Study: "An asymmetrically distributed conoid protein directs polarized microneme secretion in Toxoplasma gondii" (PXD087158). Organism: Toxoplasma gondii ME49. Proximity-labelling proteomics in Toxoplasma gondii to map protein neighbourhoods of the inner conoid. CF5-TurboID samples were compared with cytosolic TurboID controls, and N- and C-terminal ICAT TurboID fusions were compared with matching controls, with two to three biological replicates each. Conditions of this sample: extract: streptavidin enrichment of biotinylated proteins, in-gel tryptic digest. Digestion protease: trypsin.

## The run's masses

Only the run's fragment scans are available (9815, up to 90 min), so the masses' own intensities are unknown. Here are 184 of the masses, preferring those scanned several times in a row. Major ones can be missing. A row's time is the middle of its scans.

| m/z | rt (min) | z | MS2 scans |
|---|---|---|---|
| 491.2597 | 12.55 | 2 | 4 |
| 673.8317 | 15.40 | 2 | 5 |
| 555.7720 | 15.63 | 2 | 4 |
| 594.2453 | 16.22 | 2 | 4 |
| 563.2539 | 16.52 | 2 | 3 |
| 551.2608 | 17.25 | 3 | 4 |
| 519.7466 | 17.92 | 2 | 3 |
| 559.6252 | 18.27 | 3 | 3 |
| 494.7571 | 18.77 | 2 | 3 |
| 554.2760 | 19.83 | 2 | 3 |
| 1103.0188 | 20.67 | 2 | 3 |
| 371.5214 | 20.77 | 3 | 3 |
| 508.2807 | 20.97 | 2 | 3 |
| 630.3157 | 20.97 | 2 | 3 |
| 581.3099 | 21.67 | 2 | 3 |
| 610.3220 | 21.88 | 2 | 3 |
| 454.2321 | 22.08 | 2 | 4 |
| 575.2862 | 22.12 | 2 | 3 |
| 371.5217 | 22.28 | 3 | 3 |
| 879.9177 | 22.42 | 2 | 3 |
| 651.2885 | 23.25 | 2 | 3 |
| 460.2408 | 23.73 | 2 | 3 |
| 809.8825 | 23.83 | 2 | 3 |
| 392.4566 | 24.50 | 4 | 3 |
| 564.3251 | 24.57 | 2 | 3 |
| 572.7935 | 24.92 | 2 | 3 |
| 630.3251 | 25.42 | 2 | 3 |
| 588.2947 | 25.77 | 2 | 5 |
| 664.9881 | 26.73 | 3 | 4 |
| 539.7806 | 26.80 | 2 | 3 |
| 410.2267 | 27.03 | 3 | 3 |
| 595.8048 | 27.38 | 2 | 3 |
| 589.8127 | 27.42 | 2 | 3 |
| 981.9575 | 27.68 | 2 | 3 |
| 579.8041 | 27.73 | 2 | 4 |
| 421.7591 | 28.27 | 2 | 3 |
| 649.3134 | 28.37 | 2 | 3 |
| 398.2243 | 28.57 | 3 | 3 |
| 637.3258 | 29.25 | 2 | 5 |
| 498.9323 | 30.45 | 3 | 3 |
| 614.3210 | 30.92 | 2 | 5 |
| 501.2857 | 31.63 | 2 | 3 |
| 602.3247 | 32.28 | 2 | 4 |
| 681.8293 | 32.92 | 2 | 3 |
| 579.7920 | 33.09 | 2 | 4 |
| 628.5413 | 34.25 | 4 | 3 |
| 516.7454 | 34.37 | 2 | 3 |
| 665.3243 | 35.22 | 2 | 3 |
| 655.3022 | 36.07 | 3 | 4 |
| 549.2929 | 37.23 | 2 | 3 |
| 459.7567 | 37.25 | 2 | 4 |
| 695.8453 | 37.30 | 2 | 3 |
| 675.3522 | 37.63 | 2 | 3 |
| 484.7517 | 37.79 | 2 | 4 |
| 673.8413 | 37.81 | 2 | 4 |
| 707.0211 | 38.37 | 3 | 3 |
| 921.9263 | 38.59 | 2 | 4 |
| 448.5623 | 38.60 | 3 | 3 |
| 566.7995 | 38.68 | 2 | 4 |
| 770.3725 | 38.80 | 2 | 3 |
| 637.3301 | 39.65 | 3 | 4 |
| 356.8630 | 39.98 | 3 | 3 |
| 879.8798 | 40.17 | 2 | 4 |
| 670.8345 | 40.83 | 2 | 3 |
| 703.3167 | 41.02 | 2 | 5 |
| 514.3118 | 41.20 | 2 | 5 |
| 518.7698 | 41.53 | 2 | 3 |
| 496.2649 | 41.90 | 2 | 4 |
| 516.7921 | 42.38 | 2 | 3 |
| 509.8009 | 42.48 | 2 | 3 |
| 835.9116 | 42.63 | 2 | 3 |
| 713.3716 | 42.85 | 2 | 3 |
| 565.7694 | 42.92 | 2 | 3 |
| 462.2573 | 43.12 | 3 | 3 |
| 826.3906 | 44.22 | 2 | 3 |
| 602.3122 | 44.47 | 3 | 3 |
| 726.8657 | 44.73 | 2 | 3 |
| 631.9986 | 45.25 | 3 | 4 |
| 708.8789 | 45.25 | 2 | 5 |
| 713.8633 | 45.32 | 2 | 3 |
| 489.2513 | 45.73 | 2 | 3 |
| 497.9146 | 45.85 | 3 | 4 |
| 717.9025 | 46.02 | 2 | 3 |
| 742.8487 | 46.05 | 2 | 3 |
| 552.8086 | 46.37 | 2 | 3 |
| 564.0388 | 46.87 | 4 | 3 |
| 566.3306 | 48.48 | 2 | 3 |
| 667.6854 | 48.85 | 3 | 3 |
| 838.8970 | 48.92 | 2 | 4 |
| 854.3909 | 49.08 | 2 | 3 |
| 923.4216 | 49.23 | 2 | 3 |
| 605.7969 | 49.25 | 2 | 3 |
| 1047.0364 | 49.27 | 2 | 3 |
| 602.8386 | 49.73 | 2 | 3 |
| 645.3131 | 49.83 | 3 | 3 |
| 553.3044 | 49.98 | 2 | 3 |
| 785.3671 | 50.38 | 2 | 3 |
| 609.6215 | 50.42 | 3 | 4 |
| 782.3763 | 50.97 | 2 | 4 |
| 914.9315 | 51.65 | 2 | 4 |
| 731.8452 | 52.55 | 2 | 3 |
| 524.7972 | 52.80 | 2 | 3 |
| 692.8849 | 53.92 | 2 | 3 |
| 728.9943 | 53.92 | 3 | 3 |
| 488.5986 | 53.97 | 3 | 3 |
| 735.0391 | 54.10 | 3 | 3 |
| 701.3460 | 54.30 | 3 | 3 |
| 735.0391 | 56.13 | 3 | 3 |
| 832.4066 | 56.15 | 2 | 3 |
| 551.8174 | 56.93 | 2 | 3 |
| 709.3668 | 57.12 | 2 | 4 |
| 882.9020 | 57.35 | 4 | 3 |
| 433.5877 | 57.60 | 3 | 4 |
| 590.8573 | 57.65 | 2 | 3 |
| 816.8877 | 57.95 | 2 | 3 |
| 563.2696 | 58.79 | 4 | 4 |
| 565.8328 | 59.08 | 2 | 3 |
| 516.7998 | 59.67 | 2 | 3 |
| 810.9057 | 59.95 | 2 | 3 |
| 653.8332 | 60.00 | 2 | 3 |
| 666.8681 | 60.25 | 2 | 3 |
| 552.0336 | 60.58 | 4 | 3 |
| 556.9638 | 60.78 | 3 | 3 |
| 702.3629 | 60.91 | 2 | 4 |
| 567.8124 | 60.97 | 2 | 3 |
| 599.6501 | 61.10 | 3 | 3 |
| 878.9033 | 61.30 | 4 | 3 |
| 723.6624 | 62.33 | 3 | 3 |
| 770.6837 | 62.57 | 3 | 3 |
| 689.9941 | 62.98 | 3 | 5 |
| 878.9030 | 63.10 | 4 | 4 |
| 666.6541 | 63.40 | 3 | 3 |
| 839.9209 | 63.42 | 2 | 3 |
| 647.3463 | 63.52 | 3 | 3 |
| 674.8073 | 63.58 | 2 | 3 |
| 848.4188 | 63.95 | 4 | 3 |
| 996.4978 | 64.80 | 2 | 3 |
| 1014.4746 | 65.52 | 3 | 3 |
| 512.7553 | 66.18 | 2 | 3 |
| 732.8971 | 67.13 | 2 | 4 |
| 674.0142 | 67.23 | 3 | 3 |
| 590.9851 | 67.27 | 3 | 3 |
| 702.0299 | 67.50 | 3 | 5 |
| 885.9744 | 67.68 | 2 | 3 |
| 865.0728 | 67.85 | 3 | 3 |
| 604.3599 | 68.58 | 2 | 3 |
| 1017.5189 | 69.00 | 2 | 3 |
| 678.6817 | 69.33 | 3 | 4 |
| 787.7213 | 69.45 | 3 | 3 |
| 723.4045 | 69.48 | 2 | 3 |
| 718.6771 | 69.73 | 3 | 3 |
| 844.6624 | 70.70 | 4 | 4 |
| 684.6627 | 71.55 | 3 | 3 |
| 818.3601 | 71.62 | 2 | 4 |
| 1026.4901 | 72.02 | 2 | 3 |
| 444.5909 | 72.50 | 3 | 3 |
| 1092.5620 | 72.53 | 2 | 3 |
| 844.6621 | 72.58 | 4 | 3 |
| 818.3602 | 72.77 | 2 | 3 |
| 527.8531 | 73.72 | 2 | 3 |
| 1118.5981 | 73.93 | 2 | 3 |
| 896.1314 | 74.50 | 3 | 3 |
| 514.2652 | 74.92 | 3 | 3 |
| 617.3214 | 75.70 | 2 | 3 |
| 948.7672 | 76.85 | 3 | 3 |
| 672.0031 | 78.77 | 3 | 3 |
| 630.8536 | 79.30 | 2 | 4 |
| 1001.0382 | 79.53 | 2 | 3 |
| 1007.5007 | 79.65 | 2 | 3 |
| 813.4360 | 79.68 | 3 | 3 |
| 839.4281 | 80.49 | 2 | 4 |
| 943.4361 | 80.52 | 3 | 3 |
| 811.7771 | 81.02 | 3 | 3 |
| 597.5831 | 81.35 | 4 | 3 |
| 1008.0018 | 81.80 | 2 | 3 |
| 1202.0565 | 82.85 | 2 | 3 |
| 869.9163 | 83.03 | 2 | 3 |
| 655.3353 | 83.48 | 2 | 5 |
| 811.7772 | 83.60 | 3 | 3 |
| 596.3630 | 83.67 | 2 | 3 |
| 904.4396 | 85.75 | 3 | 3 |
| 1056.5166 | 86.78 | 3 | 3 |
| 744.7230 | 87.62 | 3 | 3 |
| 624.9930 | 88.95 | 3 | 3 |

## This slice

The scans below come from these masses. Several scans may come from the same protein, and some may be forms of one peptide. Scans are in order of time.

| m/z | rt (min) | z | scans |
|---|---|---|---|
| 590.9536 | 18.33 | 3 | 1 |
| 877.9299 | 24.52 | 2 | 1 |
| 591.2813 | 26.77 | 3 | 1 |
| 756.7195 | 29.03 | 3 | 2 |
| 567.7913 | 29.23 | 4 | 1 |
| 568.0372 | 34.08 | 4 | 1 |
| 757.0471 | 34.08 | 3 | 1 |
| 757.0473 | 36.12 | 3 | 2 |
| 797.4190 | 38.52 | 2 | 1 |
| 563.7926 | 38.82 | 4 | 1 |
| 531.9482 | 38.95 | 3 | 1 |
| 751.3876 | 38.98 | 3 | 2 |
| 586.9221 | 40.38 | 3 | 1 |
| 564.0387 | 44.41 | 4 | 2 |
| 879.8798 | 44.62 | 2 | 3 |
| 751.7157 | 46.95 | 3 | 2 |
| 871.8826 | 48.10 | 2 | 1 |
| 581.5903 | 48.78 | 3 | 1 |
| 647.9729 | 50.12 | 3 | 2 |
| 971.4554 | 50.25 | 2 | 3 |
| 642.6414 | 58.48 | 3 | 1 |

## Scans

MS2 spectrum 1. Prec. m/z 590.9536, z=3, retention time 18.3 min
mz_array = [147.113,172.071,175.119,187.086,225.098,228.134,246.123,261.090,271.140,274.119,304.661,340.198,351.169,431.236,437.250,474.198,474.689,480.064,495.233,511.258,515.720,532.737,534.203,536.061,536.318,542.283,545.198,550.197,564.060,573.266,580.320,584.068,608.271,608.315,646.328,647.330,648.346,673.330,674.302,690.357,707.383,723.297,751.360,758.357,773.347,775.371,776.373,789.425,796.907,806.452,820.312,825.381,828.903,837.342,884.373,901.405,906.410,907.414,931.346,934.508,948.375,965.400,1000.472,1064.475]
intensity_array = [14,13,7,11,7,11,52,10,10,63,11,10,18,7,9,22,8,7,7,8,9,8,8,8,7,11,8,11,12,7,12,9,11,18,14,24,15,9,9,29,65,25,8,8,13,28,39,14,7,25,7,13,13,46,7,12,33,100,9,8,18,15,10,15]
Assignments: 147.113 [y1 +K], 351.169 [y3 +GM(ox)], 608.271 [y5 +QE], 723.297 [y6 +D], 837.342 [y7 +N], 965.400 [y8 +Q], 1064.475 [y9 +V], 532.737 [y9²⁺], 828.903 [y15²⁺], 172.071 [b2 +NG], 271.140 [b3 +V], 495.233 [b5 +SH], 608.315 [b6 +L], 304.661 [b6²⁺], 707.383 [b7 +V], 806.452 [b8 +V], 934.508 [b9 +Q], 646.328 [b12²⁺ +NDQ], 773.347 [y7-CH4SO], 820.312 [y7-NH3], 901.405 [y8-CH4SO], 948.375 [y8-NH3], 474.198 [y8-H2O²⁺], 474.689 [y8-NH3²⁺], 1000.472 [y9-CH4SO], 573.266 [y10-H2O²⁺], 796.907 [y15-CH4SO²⁺], 690.357 [b7-NH3], 789.425 [b8-NH3], 580.320 [a6], 225.098 [int. SH], 228.134 [int. VQ], 437.250 [int. VSHL]
Ranking: {"NGVSHLVVQNDQEGM(ox)K": 0.99}
Apparently also in the isolation window: SWMESQQQR/2 at m/z 590.26, with 175.119 [y1], 274.119 [b2], 431.236 [y3], 534.203 [b4], 775.371 [y6], 906.410 [y7]

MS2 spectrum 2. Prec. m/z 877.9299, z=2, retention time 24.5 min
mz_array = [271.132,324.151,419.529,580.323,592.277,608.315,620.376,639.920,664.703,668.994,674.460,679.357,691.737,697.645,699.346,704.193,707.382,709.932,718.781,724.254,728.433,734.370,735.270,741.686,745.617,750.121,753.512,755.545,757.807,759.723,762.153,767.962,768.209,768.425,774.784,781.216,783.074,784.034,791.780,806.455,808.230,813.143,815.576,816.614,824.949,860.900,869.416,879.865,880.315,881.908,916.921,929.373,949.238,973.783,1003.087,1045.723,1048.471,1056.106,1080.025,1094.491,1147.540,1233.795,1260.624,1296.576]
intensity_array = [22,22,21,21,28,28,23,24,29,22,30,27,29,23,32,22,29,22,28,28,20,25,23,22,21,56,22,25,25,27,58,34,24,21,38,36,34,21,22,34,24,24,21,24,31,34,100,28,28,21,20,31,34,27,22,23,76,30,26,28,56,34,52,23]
Relative to scan 1, the neutral mass is about 15.99 Da lighter. Shared peaks include that scan's b6, b7 and b8. Moved by the same mass: scan 1's y5 to 592.277, y9 to 1048.471.
Assignments: 592.277 [y5], 1048.471 [y9], 1147.540 [y10 +V], 1260.624 [y11 +L], 699.346 [y12²⁺ +H], 608.315 [b6], 707.382 [b7 +V], 806.455 [b8 +V], 580.323 [a6], 869.416 [prec-NH3²⁺]
Ranking: {"NGVSHLVVQNDQEGMK": 0.90}

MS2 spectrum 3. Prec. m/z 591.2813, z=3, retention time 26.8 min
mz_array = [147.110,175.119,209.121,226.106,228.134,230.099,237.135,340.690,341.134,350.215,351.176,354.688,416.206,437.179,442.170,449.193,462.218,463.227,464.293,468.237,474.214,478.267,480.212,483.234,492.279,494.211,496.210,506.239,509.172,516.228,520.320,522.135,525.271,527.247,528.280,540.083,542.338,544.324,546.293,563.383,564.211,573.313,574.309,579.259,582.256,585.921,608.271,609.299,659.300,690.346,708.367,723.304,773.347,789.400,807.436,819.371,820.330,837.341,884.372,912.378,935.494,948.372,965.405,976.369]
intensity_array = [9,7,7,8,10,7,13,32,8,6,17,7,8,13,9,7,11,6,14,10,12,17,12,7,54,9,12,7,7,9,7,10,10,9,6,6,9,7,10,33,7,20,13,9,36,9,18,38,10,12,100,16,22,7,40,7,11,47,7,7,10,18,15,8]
Against scan 1, the neutral mass is about 0.98 Da heavier. Shared peaks include that scan's y1, y5, y6, y7 and y8. Moved by the same mass: scan 1's b5 to 496.210, b6 to 609.299, b7 to 708.367, b8 to 807.436, b9 to 935.494.
Assignments: 147.110 [y1 +K], 480.212 [y4 +EGM(ox)], 608.271 [y5 +Q], 723.304 [y6 +D], 837.341 [y7 +N], 965.405 [y8 +Q], 496.210 [b5], 609.299 [b6 +L], 708.367 [b7 +V], 354.688 [b7²⁺], 807.436 [b8 +V], 935.494 [b9 +Q], 525.271 [b10²⁺ +N], 659.300 [y6-CH4SO], 773.347 [y7-CH4SO], 948.372 [y8-NH3], 228.134 [int. VQ]
Ranking: {"N(deam)GVSHLVVQNDQEGM(ox)K": 0.95}

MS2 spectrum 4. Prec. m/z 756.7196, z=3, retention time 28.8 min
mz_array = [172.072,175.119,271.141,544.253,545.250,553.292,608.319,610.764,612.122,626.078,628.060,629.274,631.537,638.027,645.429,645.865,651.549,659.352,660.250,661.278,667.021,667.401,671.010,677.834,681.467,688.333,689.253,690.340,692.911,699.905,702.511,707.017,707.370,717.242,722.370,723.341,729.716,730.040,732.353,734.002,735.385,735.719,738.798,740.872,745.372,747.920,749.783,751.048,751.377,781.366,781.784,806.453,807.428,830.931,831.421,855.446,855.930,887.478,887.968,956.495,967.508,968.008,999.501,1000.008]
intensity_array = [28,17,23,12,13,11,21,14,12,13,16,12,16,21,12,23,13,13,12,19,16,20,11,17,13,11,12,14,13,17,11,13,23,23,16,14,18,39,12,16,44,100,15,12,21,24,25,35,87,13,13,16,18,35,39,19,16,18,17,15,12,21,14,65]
Against scan 1, the neutral mass is about 497.30 Da heavier. Shared peaks include scan 1's b2, b3, b6, b7 and b8.
Assignments: 175.119 [y1 +R], 553.292 [y9²⁺], 830.931 [y14²⁺], 887.478 [y15²⁺ +L], 999.501 [y17²⁺ +SH], 172.072 [b2 +NG], 271.141 [b3 +V], 608.319 [b6 +SHL], 707.370 [b7 +V], 806.453 [b8 +V], 723.341 [y12-NH3²⁺], 967.508 [y17-CH4SO²⁺], 735.385 [prec-CH4SO³⁺], 751.048 [prec-NH3³⁺], 735.719 [prec-CH4SO³⁺ iso1], 751.377 [prec-NH3³⁺ iso1], 968.008 [y17-CH4SO²⁺ iso1]
Ranking: {"NGVSHLVVQNDQEGM(ox)KEVLR": 0.90}

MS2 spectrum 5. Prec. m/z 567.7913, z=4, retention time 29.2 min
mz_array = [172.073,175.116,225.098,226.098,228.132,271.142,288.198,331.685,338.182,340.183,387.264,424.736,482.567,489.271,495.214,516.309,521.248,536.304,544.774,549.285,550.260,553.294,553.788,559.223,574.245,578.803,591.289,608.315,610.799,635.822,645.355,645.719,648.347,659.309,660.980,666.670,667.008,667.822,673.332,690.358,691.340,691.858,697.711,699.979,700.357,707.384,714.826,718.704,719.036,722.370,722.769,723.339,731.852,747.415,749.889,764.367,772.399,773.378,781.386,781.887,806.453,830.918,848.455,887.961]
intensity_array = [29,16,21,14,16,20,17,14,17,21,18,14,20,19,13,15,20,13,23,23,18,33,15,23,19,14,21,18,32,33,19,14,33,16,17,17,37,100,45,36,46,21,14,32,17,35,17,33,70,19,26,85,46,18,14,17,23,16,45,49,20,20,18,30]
Same neutral mass as scan 4, at another charge and at about the same time. The peaks in common include scan 4's b2, b3, b6, b7, b8, y1, y9²⁺ and y14²⁺.
Assignments: 175.116 [y1 +R], 288.198 [y2 +L], 516.309 [y4 +EV], 848.455 [y7 +GM(ox)K], 424.736 [y7²⁺], 553.294 [y9²⁺ +QE], 610.799 [y10²⁺ +D], 667.822 [y11²⁺ +N], 731.852 [y12²⁺ +Q], 781.386 [y13²⁺ +V], 830.918 [y14²⁺ +V], 666.670 [y17³⁺ +SHL], 718.704 [y19³⁺ +GV], 172.073 [b2 +NG], 271.142 [b3 +V], 608.315 [b6 +SHL], 707.384 [b7 +V], 806.453 [b8 +V], 660.980 [b18³⁺], 544.774 [y9-NH3²⁺], 578.803 [y10-CH4SO²⁺], 635.822 [y11-CH4SO²⁺], 659.309 [y11-NH3²⁺], 723.339 [y12-NH3²⁺], 591.289 [b6-NH3], 690.358 [b7-NH3], 225.098 [int. SH], 338.182 [int. SHL], 667.008 [y17³⁺ iso1], 719.036 [y19³⁺ iso1], 781.887 [y13²⁺ iso1]
Ranking: {"NGVSHLVVQNDQEGM(ox)KEVLR": 0.99}

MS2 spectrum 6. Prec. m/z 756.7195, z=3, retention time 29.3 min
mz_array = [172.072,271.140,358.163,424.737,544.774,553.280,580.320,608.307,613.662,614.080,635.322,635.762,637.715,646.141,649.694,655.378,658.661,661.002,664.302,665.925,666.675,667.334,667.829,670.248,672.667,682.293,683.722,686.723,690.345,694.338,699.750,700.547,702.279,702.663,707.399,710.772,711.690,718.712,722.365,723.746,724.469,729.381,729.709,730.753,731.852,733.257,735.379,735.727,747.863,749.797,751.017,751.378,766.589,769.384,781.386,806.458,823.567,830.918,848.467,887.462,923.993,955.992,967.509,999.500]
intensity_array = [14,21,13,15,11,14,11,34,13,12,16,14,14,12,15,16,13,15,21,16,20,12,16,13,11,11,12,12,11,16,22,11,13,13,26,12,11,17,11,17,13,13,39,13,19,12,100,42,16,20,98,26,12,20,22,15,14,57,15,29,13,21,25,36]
Same precursor as scan 4. The peaks in common include that scan's b2, b3, b8, y14²⁺, y15²⁺ and y17²⁺.
Assignments: 848.467 [y7], 424.737 [y7²⁺], 667.829 [y11²⁺], 731.852 [y12²⁺ +Q], 781.386 [y13²⁺ +V], 830.918 [y14²⁺ +V], 887.462 [y15²⁺ +L], 955.992 [y16²⁺ +H], 999.500 [y17²⁺ +S], 666.675 [y17³⁺], 172.072 [b2 +NG], 271.140 [b3 +V], 806.458 [b8], 544.774 [y9-NH3²⁺], 923.993 [y16-CH4SO²⁺], 967.509 [y17-CH4SO²⁺]
Ranking: {"NGVSHLVVQNDQEGM(ox)KEVLR": 0.99}

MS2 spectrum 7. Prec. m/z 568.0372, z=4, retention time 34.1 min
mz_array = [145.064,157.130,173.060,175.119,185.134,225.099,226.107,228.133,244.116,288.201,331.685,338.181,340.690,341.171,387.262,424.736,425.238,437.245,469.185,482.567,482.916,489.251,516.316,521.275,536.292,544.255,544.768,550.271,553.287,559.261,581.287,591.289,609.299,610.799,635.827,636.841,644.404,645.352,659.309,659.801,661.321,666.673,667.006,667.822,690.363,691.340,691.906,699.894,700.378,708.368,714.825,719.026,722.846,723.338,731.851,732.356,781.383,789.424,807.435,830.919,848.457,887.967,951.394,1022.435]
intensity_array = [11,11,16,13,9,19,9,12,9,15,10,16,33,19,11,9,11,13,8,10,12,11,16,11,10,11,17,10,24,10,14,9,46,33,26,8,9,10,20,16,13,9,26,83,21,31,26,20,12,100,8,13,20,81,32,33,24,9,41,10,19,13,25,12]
Against scan 4, the neutral mass is about 0.98 Da heavier. Recurring here: scan 4's y1, y9²⁺ and y14²⁺. Shifted by that mass: that scan's b6 to 609.299, b7 to 708.368, b8 to 807.435.
Assignments: 175.119 [y1 +R], 288.201 [y2 +L], 516.316 [y4 +EV], 644.404 [y5 +K], 848.457 [y7 +GM(ox)], 424.736 [y7²⁺], 489.251 [y8²⁺ +E], 553.287 [y9²⁺ +Q], 610.799 [y10²⁺ +D], 667.822 [y11²⁺ +N], 731.851 [y12²⁺ +Q], 781.383 [y13²⁺ +V], 830.919 [y14²⁺ +V], 666.673 [y17³⁺ +SHL], 609.299 [b6], 708.368 [b7 +V], 807.435 [b8 +V], 661.321 [b18³⁺], 544.768 [y9-NH3²⁺], 659.309 [y11-NH3²⁺], 722.846 [y12-H2O²⁺], 723.338 [y12-NH3²⁺], 591.289 [b6-H2O], 690.363 [b7-H2O], 691.340 [b7-NH3], 789.424 [b8-H2O], 225.099 [int. SH], 228.133 [int. VQ], 338.181 [int. SHL], 732.356 [y12²⁺ iso1]
Ranking: {"N(deam)GVSHLVVQNDQEGM(ox)KEVLR": 0.95}

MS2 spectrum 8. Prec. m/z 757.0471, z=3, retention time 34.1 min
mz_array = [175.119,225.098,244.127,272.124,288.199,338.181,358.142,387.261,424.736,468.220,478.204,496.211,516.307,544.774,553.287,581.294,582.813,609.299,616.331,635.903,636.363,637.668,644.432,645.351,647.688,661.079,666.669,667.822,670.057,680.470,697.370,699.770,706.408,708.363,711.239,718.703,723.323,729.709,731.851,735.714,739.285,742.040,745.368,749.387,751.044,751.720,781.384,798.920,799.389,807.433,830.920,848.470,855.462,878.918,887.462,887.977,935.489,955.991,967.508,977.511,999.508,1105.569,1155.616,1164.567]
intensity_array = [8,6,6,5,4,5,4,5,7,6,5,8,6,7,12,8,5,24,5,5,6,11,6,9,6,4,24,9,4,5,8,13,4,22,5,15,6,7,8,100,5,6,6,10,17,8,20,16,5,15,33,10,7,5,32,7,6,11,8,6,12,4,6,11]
Same neutral mass as scan 7, in a different charge state and at about the same time. Shared peaks include scan 7's y2, y7, y7²⁺, y9²⁺, y11²⁺, y12²⁺, y13²⁺ and y14²⁺.
Assignments: 175.119 [y1 +R], 288.199 [y2 +L], 848.470 [y7], 424.736 [y7²⁺], 977.511 [y8 +E], 1105.569 [y9 +Q], 553.287 [y9²⁺], 667.822 [y11²⁺ +ND], 731.851 [y12²⁺ +Q], 781.384 [y13²⁺ +V], 830.920 [y14²⁺ +V], 887.462 [y15²⁺ +L], 955.991 [y16²⁺ +H], 999.508 [y17²⁺ +S], 718.703 [y19³⁺ +GV], 272.124 [b3 +N(deam)GV], 496.211 [b5 +SH], 609.299 [b6 +L], 708.363 [b7 +V], 807.433 [b8 +V], 935.489 [b9 +Q], 1164.567 [b11 +ND], 544.774 [y9-NH3²⁺], 749.387 [y13-CH4SO²⁺], 798.920 [y14-CH4SO²⁺], 855.462 [y15-CH4SO²⁺], 967.508 [y17-CH4SO²⁺], 478.204 [b5-H2O], 244.127 [a3], 468.220 [a5], 735.714 [prec-CH4SO³⁺], 751.044 [prec-H2O³⁺], 225.098 [int. SH], 338.181 [int. SHL]
Ranking: {"N(deam)GVSHLVVQNDQEGM(ox)KEVLR": 0.98}

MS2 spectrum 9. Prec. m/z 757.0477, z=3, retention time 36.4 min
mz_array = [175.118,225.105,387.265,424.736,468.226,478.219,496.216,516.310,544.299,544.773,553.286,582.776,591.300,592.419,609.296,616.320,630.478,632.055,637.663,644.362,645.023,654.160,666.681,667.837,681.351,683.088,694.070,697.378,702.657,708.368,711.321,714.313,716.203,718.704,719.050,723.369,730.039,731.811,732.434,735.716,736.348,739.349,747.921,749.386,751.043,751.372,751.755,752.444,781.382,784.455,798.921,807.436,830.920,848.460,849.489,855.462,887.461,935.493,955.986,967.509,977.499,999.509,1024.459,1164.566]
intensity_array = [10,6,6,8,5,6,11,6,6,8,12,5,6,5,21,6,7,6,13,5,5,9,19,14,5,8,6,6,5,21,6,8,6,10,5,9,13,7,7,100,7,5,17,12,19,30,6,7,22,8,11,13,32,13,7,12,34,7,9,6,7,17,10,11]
The same neutral mass as scan 7, in a different charge state, but 2 min later. Recurring here: that scan's b8, y1, y4, y7, y7²⁺, y9²⁺, y13²⁺ and y14²⁺.
Assignments: 175.118 [y1 +R], 387.265 [y3 +VL], 516.310 [y4 +E], 848.460 [y7 +GM(ox)K], 424.736 [y7²⁺], 977.499 [y8 +E], 553.286 [y9²⁺ +Q], 781.382 [y13²⁺], 830.920 [y14²⁺ +V], 887.461 [y15²⁺ +L], 955.986 [y16²⁺ +H], 999.509 [y17²⁺ +S], 718.704 [y19³⁺ +GV], 496.216 [b5], 609.296 [b6 +L], 708.368 [b7 +V], 807.436 [b8 +V], 935.493 [b9 +Q], 1164.566 [b11 +ND], 582.776 [b11²⁺], 544.773 [y9-NH3²⁺], 749.386 [y13-CH4SO²⁺], 798.921 [y14-CH4SO²⁺], 855.462 [y15-CH4SO²⁺], 967.509 [y17-CH4SO²⁺], 735.716 [prec-CH4SO³⁺], 751.043 [prec-H2O³⁺], 751.372 [prec-NH3³⁺]
Ranking: {"N(deam)GVSHLVVQNDQEGM(ox)KEVLR": 0.98}

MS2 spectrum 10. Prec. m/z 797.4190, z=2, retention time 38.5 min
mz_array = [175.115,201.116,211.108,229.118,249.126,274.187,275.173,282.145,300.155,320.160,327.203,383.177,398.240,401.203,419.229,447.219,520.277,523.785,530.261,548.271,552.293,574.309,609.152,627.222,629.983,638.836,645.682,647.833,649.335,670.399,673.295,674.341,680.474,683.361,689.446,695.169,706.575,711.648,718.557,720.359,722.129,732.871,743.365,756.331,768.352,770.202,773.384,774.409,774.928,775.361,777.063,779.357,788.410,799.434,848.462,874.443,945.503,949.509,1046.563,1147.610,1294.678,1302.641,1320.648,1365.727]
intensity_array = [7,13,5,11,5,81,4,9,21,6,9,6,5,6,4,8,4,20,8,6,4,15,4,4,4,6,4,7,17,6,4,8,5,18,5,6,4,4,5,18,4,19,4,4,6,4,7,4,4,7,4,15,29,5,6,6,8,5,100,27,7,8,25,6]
Assignments: 274.187 [y2 +VR], 649.335 [y5 +PYD], 848.462 [y7 +KA], 949.509 [y8 +T], 1046.563 [y9 +P], 523.785 [y9²⁺], 1147.610 [y10 +T], 574.309 [y10²⁺], 1294.678 [y11 +F], 1365.727 [y12 +A], 683.361 [y12²⁺], 229.118 [b2 +EV], 300.155 [b3 +A], 447.219 [b4 +F], 548.271 [b5 +T], 945.503 [b9], 1320.648 [b12 +PYD], 638.836 [y11-H2O²⁺], 211.108 [b2-H2O], 282.145 [b3-H2O], 530.261 [b5-H2O], 1302.641 [b12-H2O], 419.229 [a4], 520.277 [a5], 788.410 [prec-H2O²⁺], 320.160 [int. AFT], 327.203 [int. PTK], 398.240 [int. PTKA]
Ranking: {"EVAFTPTKAPYDVR": 0.99}

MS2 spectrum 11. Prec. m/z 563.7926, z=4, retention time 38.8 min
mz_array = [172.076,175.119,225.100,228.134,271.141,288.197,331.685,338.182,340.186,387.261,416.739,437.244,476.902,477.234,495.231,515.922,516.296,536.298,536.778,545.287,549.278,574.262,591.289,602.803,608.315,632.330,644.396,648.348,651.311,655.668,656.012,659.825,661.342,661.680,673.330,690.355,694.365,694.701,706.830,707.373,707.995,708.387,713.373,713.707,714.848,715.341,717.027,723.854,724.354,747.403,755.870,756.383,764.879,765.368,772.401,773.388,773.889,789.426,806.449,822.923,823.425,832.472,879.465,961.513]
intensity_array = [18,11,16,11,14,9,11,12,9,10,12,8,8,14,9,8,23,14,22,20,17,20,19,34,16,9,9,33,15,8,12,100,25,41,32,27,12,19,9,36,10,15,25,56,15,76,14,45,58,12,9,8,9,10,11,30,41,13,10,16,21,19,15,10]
Relative to scan 5, the neutral mass is about 15.99 Da lighter. Recurring here: that scan's b3, b6, b8 and y1. Moved by the same mass, divided by the ion's charge: that scan's y7 to 832.472, y7²⁺ to 416.739, y9²⁺ to 545.287, y10²⁺ to 602.803, y11²⁺ to 659.825.
Assignments: 175.119 [y1 +R], 832.472 [y7], 416.739 [y7²⁺], 961.513 [y8 +E], 545.287 [y9²⁺ +Q], 602.803 [y10²⁺ +D], 659.825 [y11²⁺ +N], 723.854 [y12²⁺ +Q], 773.388 [y13²⁺ +V], 822.923 [y14²⁺ +V], 879.465 [y15²⁺ +L], 632.330 [y16³⁺ +H], 661.342 [y17³⁺ +S], 694.365 [y18³⁺ +V], 713.373 [y19³⁺ +G], 271.141 [b3 +NGV], 495.231 [b5 +SH], 608.315 [b6 +L], 806.449 [b8 +VV], 536.778 [y9-NH3²⁺], 651.311 [y11-NH3²⁺], 714.848 [y12-H2O²⁺], 715.341 [y12-NH3²⁺], 764.879 [y13-NH3²⁺], 591.289 [b6-NH3], 690.355 [b7-NH3], 789.426 [b8-NH3], 225.100 [int. SH], 228.134 [int. VQ], 338.182 [int. SHL], 661.680 [y17³⁺ iso1], 694.701 [y18³⁺ iso1], 713.707 [y19³⁺ iso1], 724.354 [y12²⁺ iso1], 773.889 [y13²⁺ iso1], 823.425 [y14²⁺ iso1]
Ranking: {"NGVSHLVVQNDQEGMKEVLR": 0.99}

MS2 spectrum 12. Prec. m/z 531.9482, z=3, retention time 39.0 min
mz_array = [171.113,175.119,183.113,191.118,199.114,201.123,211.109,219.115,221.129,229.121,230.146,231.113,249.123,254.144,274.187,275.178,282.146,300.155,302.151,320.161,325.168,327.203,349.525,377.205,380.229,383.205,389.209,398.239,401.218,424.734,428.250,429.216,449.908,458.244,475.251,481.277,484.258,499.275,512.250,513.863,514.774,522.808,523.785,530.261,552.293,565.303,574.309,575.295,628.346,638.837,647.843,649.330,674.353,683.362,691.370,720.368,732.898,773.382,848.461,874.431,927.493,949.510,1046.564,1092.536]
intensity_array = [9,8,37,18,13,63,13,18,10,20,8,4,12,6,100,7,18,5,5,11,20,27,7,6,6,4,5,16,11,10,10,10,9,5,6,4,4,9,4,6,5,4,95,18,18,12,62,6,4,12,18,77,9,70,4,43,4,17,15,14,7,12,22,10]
Same neutral mass as scan 10, at another charge and at about the same time. Recurring here: scan 10's y2, y5, y7, y8, y9, y9²⁺, y10²⁺ and y12²⁺.
Assignments: 175.119 [y1 +R], 274.187 [y2 +V], 649.330 [y5 +PYD], 325.168 [y5²⁺], 720.368 [y6 +A], 848.461 [y7 +K], 424.734 [y7²⁺], 949.510 [y8 +T], 1046.564 [y9 +P], 523.785 [y9²⁺], 574.309 [y10²⁺ +T], 647.843 [y11²⁺ +F], 683.362 [y12²⁺ +A], 732.898 [y13²⁺ +V], 229.121 [b2 +EV], 300.155 [b3 +A], 514.774 [y9-H2O²⁺], 565.303 [y10-H2O²⁺], 638.837 [y11-H2O²⁺], 674.353 [y12-H2O²⁺], 211.109 [b2-H2O], 282.146 [b3-H2O], 429.216 [b4-H2O], 530.261 [b5-H2O], 927.493 [b9-H2O], 201.123 [a2], 171.113 [int. VA], 221.129 [int. FT-CO], 231.113 [int. FT-H2O], 249.123 [int. FT], 302.151 [int. AFT-H2O], 320.161 [int. AFT], 327.203 [int. PTK], 398.239 [int. PTKA], 428.250 [int. TPTK]
Ranking: {"EVAFTPTKAPYDVR": 0.99}

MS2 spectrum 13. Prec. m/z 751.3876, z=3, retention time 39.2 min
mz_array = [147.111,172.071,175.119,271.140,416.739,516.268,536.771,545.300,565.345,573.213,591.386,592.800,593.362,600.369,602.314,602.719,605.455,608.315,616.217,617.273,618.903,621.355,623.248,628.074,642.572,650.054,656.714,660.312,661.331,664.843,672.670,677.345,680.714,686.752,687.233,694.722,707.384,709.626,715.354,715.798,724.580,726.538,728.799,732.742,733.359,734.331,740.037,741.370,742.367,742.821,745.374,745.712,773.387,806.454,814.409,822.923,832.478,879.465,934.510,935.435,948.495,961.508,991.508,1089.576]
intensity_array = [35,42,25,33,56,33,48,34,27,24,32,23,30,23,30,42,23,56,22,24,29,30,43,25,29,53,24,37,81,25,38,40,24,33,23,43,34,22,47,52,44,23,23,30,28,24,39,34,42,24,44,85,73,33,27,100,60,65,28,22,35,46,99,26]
The same neutral mass as scan 11, at another charge and at about the same time. The peaks in common include that scan's b8, y1, y7, y7²⁺, y8, y13²⁺, y14²⁺ and y15²⁺.
Assignments: 175.119 [y1 +R], 832.478 [y7], 416.739 [y7²⁺], 961.508 [y8 +E], 1089.576 [y9 +Q], 773.387 [y13²⁺], 822.923 [y14²⁺ +V], 879.465 [y15²⁺ +L], 991.508 [y17²⁺ +SH], 172.071 [b2 +NG], 271.140 [b3 +V], 608.315 [b6 +SHL], 707.384 [b7 +V], 806.454 [b8 +V], 934.510 [b9 +Q], 536.771 [y9-NH3²⁺], 814.409 [y14-NH3²⁺], 516.268 [b10-NH3²⁺], 745.712 [prec-NH3³⁺]
Ranking: {"NGVSHLVVQNDQEGMKEVLR": 0.99}

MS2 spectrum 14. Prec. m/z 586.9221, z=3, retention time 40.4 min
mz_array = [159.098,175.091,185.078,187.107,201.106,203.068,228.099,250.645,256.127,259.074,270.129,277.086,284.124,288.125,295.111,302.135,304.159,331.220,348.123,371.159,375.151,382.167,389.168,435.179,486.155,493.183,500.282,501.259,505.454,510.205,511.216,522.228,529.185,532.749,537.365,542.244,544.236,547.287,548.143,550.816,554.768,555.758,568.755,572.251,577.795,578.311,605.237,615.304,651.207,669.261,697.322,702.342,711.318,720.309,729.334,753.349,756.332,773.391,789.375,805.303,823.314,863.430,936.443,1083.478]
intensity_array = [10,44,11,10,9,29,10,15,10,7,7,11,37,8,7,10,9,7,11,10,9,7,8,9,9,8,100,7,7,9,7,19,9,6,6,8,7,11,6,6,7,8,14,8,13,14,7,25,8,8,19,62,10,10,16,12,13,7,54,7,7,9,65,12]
Assignments: 304.159 [y2 +ER], 500.282 [y4 +PV], 250.645 [y4²⁺], 615.304 [y5 +D], 702.342 [y6 +S], 789.375 [y7 +S], 936.443 [y8 +F], 1083.478 [y9 +M(ox)], 542.244 [y9²⁺], 203.068 [b2 +DS], 302.135 [b3 +V], 389.168 [b4 +S], 823.314 [b8], 720.309 [y13-H2O²⁺], 284.124 [b3-H2O], 371.159 [b4-H2O], 805.303 [b8-H2O], 187.107 [int. SV], 259.074 [int. EM(ox)-H2O], 277.086 [int. EM(ox)], 295.111 [int. M(ox)F], 348.123 [int. AEM(ox)], 375.151 [int. SSAE]
Ranking: {"DSVSSAEM(ox)FSSDPVER": 0.99}

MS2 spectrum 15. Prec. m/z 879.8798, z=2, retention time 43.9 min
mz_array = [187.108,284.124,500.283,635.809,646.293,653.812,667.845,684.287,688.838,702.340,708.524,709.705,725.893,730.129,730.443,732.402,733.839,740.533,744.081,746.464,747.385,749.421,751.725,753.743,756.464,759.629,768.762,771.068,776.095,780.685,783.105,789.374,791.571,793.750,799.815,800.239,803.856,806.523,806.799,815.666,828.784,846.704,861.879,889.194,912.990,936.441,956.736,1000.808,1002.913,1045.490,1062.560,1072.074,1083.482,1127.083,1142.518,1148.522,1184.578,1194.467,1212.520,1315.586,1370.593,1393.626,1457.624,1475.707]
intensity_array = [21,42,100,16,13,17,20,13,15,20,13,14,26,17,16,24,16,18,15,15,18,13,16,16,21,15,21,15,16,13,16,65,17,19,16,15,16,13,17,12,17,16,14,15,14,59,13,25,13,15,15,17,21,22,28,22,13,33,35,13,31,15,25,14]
Same neutral mass as scan 14, at another charge, but 4 min later. The peaks in common include that scan's y4, y6, y7, y8 and y9.
Assignments: 500.283 [y4], 702.340 [y6 +SD], 789.374 [y7 +S], 936.441 [y8 +F], 1083.482 [y9 +M(ox)], 1212.520 [y10 +E], 1370.593 [y12 +SA], 1457.624 [y13 +S], 1148.522 [y10-CH4SO], 1393.626 [y13-CH4SO], 284.124 [b3-H2O]
Ranking: {"DSVSSAEM(ox)FSSDPVER": 0.99}

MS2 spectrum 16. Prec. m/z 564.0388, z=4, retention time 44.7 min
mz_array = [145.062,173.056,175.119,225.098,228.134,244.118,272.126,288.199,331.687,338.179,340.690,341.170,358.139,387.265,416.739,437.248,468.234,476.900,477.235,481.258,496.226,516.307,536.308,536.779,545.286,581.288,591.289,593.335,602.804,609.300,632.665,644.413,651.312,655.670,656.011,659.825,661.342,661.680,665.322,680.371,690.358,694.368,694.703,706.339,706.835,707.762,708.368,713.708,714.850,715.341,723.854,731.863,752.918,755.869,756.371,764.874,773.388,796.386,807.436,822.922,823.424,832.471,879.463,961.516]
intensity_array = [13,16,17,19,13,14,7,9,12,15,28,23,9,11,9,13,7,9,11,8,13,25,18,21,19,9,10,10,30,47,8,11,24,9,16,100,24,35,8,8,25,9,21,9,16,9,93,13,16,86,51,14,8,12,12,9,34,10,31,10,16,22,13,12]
Relative to scan 11, the neutral mass is about 0.98 Da heavier. Recurring here: scan 11's y10²⁺, y11²⁺, y12²⁺, y13²⁺, y14²⁺, y15²⁺, y17³⁺ and y18³⁺. Moved by the same mass: that scan's b3 to 272.126, b6 to 609.300, b8 to 807.436.
Assignments: 175.119 [y1 +R], 288.199 [y2 +L], 644.413 [y5 +KEV], 832.471 [y7 +GM], 416.739 [y7²⁺], 961.516 [y8 +E], 481.258 [y8²⁺], 545.286 [y9²⁺ +Q], 602.804 [y10²⁺ +D], 659.825 [y11²⁺ +N], 723.854 [y12²⁺ +Q], 773.388 [y13²⁺ +V], 822.922 [y14²⁺ +V], 879.463 [y15²⁺ +L], 661.342 [y17³⁺ +SH], 694.368 [y18³⁺ +V], 173.056 [b2 +N(deam)G], 272.126 [b3 +V], 609.300 [b6 +SHL], 708.368 [b7 +V], 807.436 [b8 +V], 536.779 [y9-NH3²⁺], 651.312 [y11-NH3²⁺], 714.850 [y12-H2O²⁺], 715.341 [y12-NH3²⁺], 764.874 [y13-NH3²⁺], 591.289 [b6-H2O], 690.358 [b7-H2O], 145.062 [a2], 680.371 [a7], 225.098 [int. SH], 228.134 [int. VQ], 338.179 [int. SHL], 437.248 [int. VSHL], 661.680 [y17³⁺ iso1], 694.703 [y18³⁺ iso1], 823.424 [y14²⁺ iso1]
Ranking: {"N(deam)GVSHLVVQNDQEGMKEVLR": 0.98}

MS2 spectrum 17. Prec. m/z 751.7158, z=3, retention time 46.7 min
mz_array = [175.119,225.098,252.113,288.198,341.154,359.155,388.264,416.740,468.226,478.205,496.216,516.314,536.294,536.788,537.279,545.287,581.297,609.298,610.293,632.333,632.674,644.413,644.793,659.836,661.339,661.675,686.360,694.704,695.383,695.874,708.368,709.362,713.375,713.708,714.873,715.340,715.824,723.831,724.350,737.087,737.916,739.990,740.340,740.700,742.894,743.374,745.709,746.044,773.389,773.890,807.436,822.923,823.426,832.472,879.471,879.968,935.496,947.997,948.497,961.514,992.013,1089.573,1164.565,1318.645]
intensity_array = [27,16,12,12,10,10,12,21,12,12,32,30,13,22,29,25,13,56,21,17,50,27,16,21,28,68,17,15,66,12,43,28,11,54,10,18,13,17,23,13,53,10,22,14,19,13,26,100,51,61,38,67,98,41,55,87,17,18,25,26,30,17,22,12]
Same neutral mass as scan 16, in a different charge state, but 2 min later. Shared peaks include that scan's y7, y7²⁺, y8, y9²⁺, y13²⁺, y14²⁺, y15²⁺ and y17³⁺.
Assignments: 175.119 [y1 +R], 516.314 [y4 +EVL], 644.413 [y5 +K], 832.472 [y7 +GM], 416.740 [y7²⁺], 961.514 [y8 +E], 1089.573 [y9 +Q], 545.287 [y9²⁺], 1318.645 [y11 +ND], 773.389 [y13²⁺ +VQ], 822.923 [y14²⁺ +V], 879.471 [y15²⁺ +L], 947.997 [y16²⁺ +H], 661.339 [y17³⁺ +S], 713.375 [y19³⁺ +GV], 359.155 [b4], 496.216 [b5 +H], 609.298 [b6 +L], 708.368 [b7 +V], 807.436 [b8 +V], 935.496 [b9 +Q], 1164.565 [b11 +ND], 715.340 [y12-NH3²⁺], 478.205 [b5-H2O], 745.709 [prec-H2O³⁺], 746.044 [prec-NH3³⁺], 225.098 [int. SH], 773.890 [y13²⁺ iso1], 823.426 [y14²⁺ iso1], 879.968 [y15²⁺ iso1], 948.497 [y16²⁺ iso1]
Ranking: {"N(deam)GVSHLVVQNDQEGMKEVLR": 0.95}

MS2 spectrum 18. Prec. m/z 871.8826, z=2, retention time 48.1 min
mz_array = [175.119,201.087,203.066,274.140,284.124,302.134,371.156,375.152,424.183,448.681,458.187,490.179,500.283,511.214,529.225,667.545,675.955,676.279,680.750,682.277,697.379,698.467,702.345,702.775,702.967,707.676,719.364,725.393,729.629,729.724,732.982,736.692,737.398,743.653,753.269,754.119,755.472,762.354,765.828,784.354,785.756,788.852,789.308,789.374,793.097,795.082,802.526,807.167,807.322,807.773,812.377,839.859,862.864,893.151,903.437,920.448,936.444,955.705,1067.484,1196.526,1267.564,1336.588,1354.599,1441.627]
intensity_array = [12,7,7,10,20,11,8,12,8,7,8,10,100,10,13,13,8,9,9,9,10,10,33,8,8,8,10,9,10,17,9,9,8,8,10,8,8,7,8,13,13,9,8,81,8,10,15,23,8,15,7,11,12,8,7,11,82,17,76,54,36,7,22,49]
Relative to scan 14, this peptide measures about 15.99 Da lighter. Recurring here: that scan's b2, b3, y4, y6, y7 and y8. Moved by the same mass: that scan's b8 to 807.322, y9 to 1067.484.
Assignments: 175.119 [y1 +R], 500.283 [y4 +PVE], 702.345 [y6 +SD], 789.374 [y7 +S], 936.444 [y8 +F], 1067.484 [y9 +M], 1196.526 [y10 +E], 1267.564 [y11 +A], 1354.599 [y12 +S], 1441.627 [y13 +S], 203.066 [b2 +DS], 302.134 [b3 +V], 676.279 [b7], 807.322 [b8 +M], 1336.588 [y12-H2O], 284.124 [b3-H2O], 371.156 [b4-H2O], 458.187 [b5-H2O], 529.225 [b6-H2O], 789.308 [b8-H2O], 274.140 [a3], 201.087 [int. AE], 375.152 [int. SSAE]
Ranking: {"DSVSSAEMFSSDPVER": 0.99}

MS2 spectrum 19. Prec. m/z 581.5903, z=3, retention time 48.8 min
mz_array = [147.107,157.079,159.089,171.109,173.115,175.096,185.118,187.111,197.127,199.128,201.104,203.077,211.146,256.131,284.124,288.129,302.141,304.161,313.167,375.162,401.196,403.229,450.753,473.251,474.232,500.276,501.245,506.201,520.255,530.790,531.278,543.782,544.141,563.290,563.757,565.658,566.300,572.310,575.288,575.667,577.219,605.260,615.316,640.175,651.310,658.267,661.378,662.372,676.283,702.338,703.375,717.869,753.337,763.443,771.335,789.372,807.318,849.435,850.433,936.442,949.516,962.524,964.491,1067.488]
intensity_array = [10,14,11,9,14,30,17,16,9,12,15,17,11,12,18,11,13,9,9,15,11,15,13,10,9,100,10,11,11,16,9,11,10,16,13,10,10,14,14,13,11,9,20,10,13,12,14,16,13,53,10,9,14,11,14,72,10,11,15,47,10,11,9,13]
The same neutral mass as scan 18, in a different charge state. Recurring here: that scan's b3, b7, b8, y4, y6, y7, y8 and y9.
Assignments: 304.161 [y2 +ER], 403.229 [y3 +V], 500.276 [y4 +P], 615.316 [y5 +D], 702.338 [y6 +S], 789.372 [y7 +S], 936.442 [y8 +F], 1067.488 [y9 +M], 302.141 [b3 +DSV], 676.283 [b7], 807.318 [b8 +M], 284.124 [b3-H2O], 658.267 [b7-H2O]
Ranking: {"DSVSSAEMFSSDPVER": 0.99}

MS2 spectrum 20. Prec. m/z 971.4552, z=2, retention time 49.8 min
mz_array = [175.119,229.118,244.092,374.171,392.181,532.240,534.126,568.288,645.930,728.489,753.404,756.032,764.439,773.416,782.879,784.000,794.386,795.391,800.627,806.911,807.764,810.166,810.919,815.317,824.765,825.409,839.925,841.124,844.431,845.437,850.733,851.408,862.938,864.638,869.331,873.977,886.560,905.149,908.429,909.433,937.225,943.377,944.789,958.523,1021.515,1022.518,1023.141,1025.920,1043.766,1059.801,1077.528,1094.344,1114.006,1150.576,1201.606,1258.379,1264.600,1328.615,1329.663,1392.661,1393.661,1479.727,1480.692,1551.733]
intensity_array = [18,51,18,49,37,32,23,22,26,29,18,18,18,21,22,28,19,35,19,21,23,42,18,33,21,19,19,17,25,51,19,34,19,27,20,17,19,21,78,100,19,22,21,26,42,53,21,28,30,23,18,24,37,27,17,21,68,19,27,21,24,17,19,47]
Assignments: 175.119 [y1 +R], 568.288 [y4 +VM(ox)F], 794.386 [y6 +PE], 851.408 [y7 +G], 908.429 [y8 +G], 1021.515 [y9 +L], 1264.600 [y11 +DQ], 1392.661 [y12 +Q], 229.118 [b2 +EV], 392.181 [b3 +Y], 844.431 [y8-CH4SO], 374.171 [b3-H2O], 532.240 [b5-H2O], 1022.518 [y9 iso1], 1393.661 [y12 iso1]
Ranking: {"EVYASQDQLGGPEVM(ox)FR": 0.99}

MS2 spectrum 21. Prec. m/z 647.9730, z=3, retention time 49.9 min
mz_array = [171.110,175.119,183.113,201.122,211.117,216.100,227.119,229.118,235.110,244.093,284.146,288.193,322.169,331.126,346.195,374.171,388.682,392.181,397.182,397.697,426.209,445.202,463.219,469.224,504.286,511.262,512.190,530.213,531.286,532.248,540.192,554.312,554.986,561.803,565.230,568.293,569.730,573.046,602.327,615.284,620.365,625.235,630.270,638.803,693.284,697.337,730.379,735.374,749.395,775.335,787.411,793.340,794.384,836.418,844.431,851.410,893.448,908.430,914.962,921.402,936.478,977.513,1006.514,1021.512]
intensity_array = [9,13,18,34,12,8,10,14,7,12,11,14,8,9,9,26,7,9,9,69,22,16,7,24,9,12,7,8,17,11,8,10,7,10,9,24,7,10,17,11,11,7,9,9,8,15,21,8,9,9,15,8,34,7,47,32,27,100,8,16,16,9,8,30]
Same neutral mass as scan 20, in a different charge state and at about the same time. Recurring here: that scan's b2, b3, y1, y4, y6, y7, y8 and y9.
Assignments: 175.119 [y1 +R], 469.224 [y3 +M(ox)F], 568.293 [y4 +V], 697.337 [y5 +E], 794.384 [y6 +P], 397.697 [y6²⁺], 851.410 [y7 +G], 426.209 [y7²⁺], 908.430 [y8 +G], 1021.512 [y9 +L], 511.262 [y9²⁺], 229.118 [b2 +EV], 392.181 [b3 +Y], 463.219 [b4 +A], 793.340 [b7 +SQD], 921.402 [b8 +Q], 787.411 [y7-CH4SO], 844.431 [y8-CH4SO], 374.171 [b3-H2O], 445.202 [b4-H2O], 532.248 [b5-H2O], 775.335 [b7-H2O], 201.122 [a2], 216.100 [int. SQ], 235.110 [int. YA], 244.093 [int. QD], 331.126 [int. SQD]
Ranking: {"EVYASQDQLGGPEVM(ox)FR": 0.99}

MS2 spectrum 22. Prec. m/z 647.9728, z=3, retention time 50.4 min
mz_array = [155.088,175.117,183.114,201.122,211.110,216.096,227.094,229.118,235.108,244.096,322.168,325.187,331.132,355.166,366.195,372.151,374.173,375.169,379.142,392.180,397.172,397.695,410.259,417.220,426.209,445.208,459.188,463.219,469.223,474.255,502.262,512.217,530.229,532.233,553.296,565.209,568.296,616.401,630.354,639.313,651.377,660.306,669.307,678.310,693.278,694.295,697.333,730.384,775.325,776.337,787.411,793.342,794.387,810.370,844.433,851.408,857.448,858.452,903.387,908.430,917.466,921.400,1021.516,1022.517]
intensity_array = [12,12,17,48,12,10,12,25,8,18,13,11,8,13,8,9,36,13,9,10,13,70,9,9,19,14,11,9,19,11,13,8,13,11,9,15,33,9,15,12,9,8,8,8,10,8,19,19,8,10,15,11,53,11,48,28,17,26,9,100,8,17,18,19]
The same precursor as scan 21. Recurring here: that scan's y4, y5, y6, y6²⁺, y7, y7²⁺, y8 and y9.
Assignments: 175.117 [y1 +R], 469.223 [y3 +M(ox)F], 568.296 [y4 +V], 697.333 [y5 +E], 794.387 [y6 +P], 397.695 [y6²⁺], 851.408 [y7 +G], 426.209 [y7²⁺], 908.430 [y8 +G], 1021.516 [y9 +L], 229.118 [b2 +EV], 392.180 [b3 +Y], 463.219 [b4 +A], 678.310 [b6 +SQ], 793.342 [b7 +D], 921.400 [b8 +Q], 730.384 [y6-CH4SO], 787.411 [y7-CH4SO], 844.433 [y8-CH4SO], 502.262 [y9-H2O²⁺], 211.110 [b2-H2O], 374.173 [b3-H2O], 445.208 [b4-H2O], 660.306 [b6-H2O], 775.325 [b7-H2O], 903.387 [b8-H2O], 201.122 [a2], 216.096 [int. SQ], 235.108 [int. YA], 325.187 [int. LGGP], 372.151 [int. QDQ], 1022.517 [y9 iso1]
Ranking: {"EVYASQDQLGGPEVM(ox)FR": 0.99}

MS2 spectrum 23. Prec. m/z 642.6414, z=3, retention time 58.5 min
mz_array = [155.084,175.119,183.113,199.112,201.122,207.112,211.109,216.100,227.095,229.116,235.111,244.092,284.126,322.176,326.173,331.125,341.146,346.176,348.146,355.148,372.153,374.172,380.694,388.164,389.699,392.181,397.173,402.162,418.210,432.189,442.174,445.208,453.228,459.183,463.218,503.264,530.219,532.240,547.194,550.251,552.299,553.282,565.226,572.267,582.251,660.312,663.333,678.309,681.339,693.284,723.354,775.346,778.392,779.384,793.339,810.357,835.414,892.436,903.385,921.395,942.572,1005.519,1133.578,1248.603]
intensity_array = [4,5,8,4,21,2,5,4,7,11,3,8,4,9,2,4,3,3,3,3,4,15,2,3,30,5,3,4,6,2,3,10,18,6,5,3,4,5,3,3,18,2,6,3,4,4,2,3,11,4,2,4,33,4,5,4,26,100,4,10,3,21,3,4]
Relative to scan 20, the neutral mass is about 15.99 Da lighter. Recurring here: that scan's b2, b3 and y1. Moved by the same mass: scan 20's y4 to 552.299, y6 to 778.392, y7 to 835.414, y8 to 892.436, y9 to 1005.519.
Assignments: 175.119 [y1 +R], 453.228 [y3 +MF], 552.299 [y4 +V], 681.339 [y5 +E], 778.392 [y6 +P], 389.699 [y6²⁺], 835.414 [y7 +G], 418.210 [y7²⁺], 892.436 [y8 +G], 1005.519 [y9 +L], 503.264 [y9²⁺], 1133.578 [y10 +Q], 1248.603 [y11 +D], 229.116 [b2 +EV], 392.181 [b3 +Y], 463.218 [b4 +A], 550.251 [b5 +S], 678.309 [b6 +Q], 793.339 [b7 +D], 921.395 [b8 +Q], 663.333 [y5-H2O], 380.694 [y6-H2O²⁺], 211.109 [b2-H2O], 374.172 [b3-H2O], 445.208 [b4-H2O], 532.240 [b5-H2O], 903.385 [b8-H2O], 201.122 [a2], 216.100 [int. SQ], 244.092 [int. QD], 284.126 [int. GPE], 326.173 [int. PEV], 331.125 [int. SQD], 341.146 [int. GGPE], 372.153 [int. QDQ], 402.162 [int. ASQD], 459.183 [int. SQDQ]
Ranking: {"EVYASQDQLGGPEVMFR": 0.99}

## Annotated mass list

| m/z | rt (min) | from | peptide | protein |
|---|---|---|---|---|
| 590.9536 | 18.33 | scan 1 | NGVSHLVVQNDQEGM(ox)K | Acetyl-CoA carboxylase ACC1 (A0A7J6KFZ0) |
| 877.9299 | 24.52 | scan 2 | NGVSHLVVQNDQEGMK | Acetyl-CoA carboxylase ACC1 (A0A7J6KFZ0) |
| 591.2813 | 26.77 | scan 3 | N(deam)GVSHLVVQNDQEGM(ox)K | Acetyl-CoA carboxylase ACC1 (A0A7J6KFZ0) |
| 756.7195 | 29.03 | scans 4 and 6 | NGVSHLVVQNDQEGM(ox)KEVLR | Acetyl-CoA carboxylase ACC1 (A0A7J6KFZ0) |
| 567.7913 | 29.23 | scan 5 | NGVSHLVVQNDQEGM(ox)KEVLR | Acetyl-CoA carboxylase ACC1 (A0A7J6KFZ0) |
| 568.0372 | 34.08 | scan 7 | N(deam)GVSHLVVQNDQEGM(ox)KEVLR | Acetyl-CoA carboxylase ACC1 (A0A7J6KFZ0) |
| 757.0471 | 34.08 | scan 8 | N(deam)GVSHLVVQNDQEGM(ox)KEVLR | Acetyl-CoA carboxylase ACC1 (A0A7J6KFZ0) |
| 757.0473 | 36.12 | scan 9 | N(deam)GVSHLVVQNDQEGM(ox)KEVLR | Acetyl-CoA carboxylase ACC1 (A0A7J6KFZ0) |
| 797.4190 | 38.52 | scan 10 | EVAFTPTKAPYDVR | Acetyl-CoA carboxylase ACC1 (A0A7J6KFZ0) |
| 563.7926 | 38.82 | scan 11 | NGVSHLVVQNDQEGMKEVLR | Acetyl-CoA carboxylase ACC1 (A0A7J6KFZ0) |
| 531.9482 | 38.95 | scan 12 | EVAFTPTKAPYDVR | Acetyl-CoA carboxylase ACC1 (A0A7J6KFZ0) |
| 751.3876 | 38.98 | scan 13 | NGVSHLVVQNDQEGMKEVLR | Acetyl-CoA carboxylase ACC1 (A0A7J6KFZ0) |
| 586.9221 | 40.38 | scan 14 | DSVSSAEM(ox)FSSDPVER | Acetyl-CoA carboxylase ACC1 (A0A7J6KFZ0) |
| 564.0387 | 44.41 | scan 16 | N(deam)GVSHLVVQNDQEGMKEVLR | Acetyl-CoA carboxylase ACC1 (A0A7J6KFZ0) |
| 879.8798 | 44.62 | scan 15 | DSVSSAEM(ox)FSSDPVER | Acetyl-CoA carboxylase ACC1 (A0A7J6KFZ0) |
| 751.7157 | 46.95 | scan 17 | N(deam)GVSHLVVQNDQEGMKEVLR | Acetyl-CoA carboxylase ACC1 (A0A7J6KFZ0) |
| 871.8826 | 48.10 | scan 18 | DSVSSAEMFSSDPVER | Acetyl-CoA carboxylase ACC1 (A0A7J6KFZ0) |
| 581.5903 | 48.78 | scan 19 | DSVSSAEMFSSDPVER | Acetyl-CoA carboxylase ACC1 (A0A7J6KFZ0) |
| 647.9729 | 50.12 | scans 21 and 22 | EVYASQDQLGGPEVM(ox)FR | Acetyl-CoA carboxylase ACC1 (A0A7J6KFZ0) |
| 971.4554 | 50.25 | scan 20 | EVYASQDQLGGPEVM(ox)FR | Acetyl-CoA carboxylase ACC1 (A0A7J6KFZ0) |
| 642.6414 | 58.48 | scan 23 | EVYASQDQLGGPEVMFR | Acetyl-CoA carboxylase ACC1 (A0A7J6KFZ0) |

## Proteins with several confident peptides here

- Scans 1, 2, 3, 4, 5, 6, 7, 8, 9, 10, 11, 12, 13, 14, 15, 16, 17, 18, 19, 20, 21, 22 and 23: 5 peptides of Acetyl-CoA carboxylase ACC1 (TGRH88_000360, A0A7J6KFZ0). These scans cover residues 2143-2179 and 2190-2219 of its 2600 residues.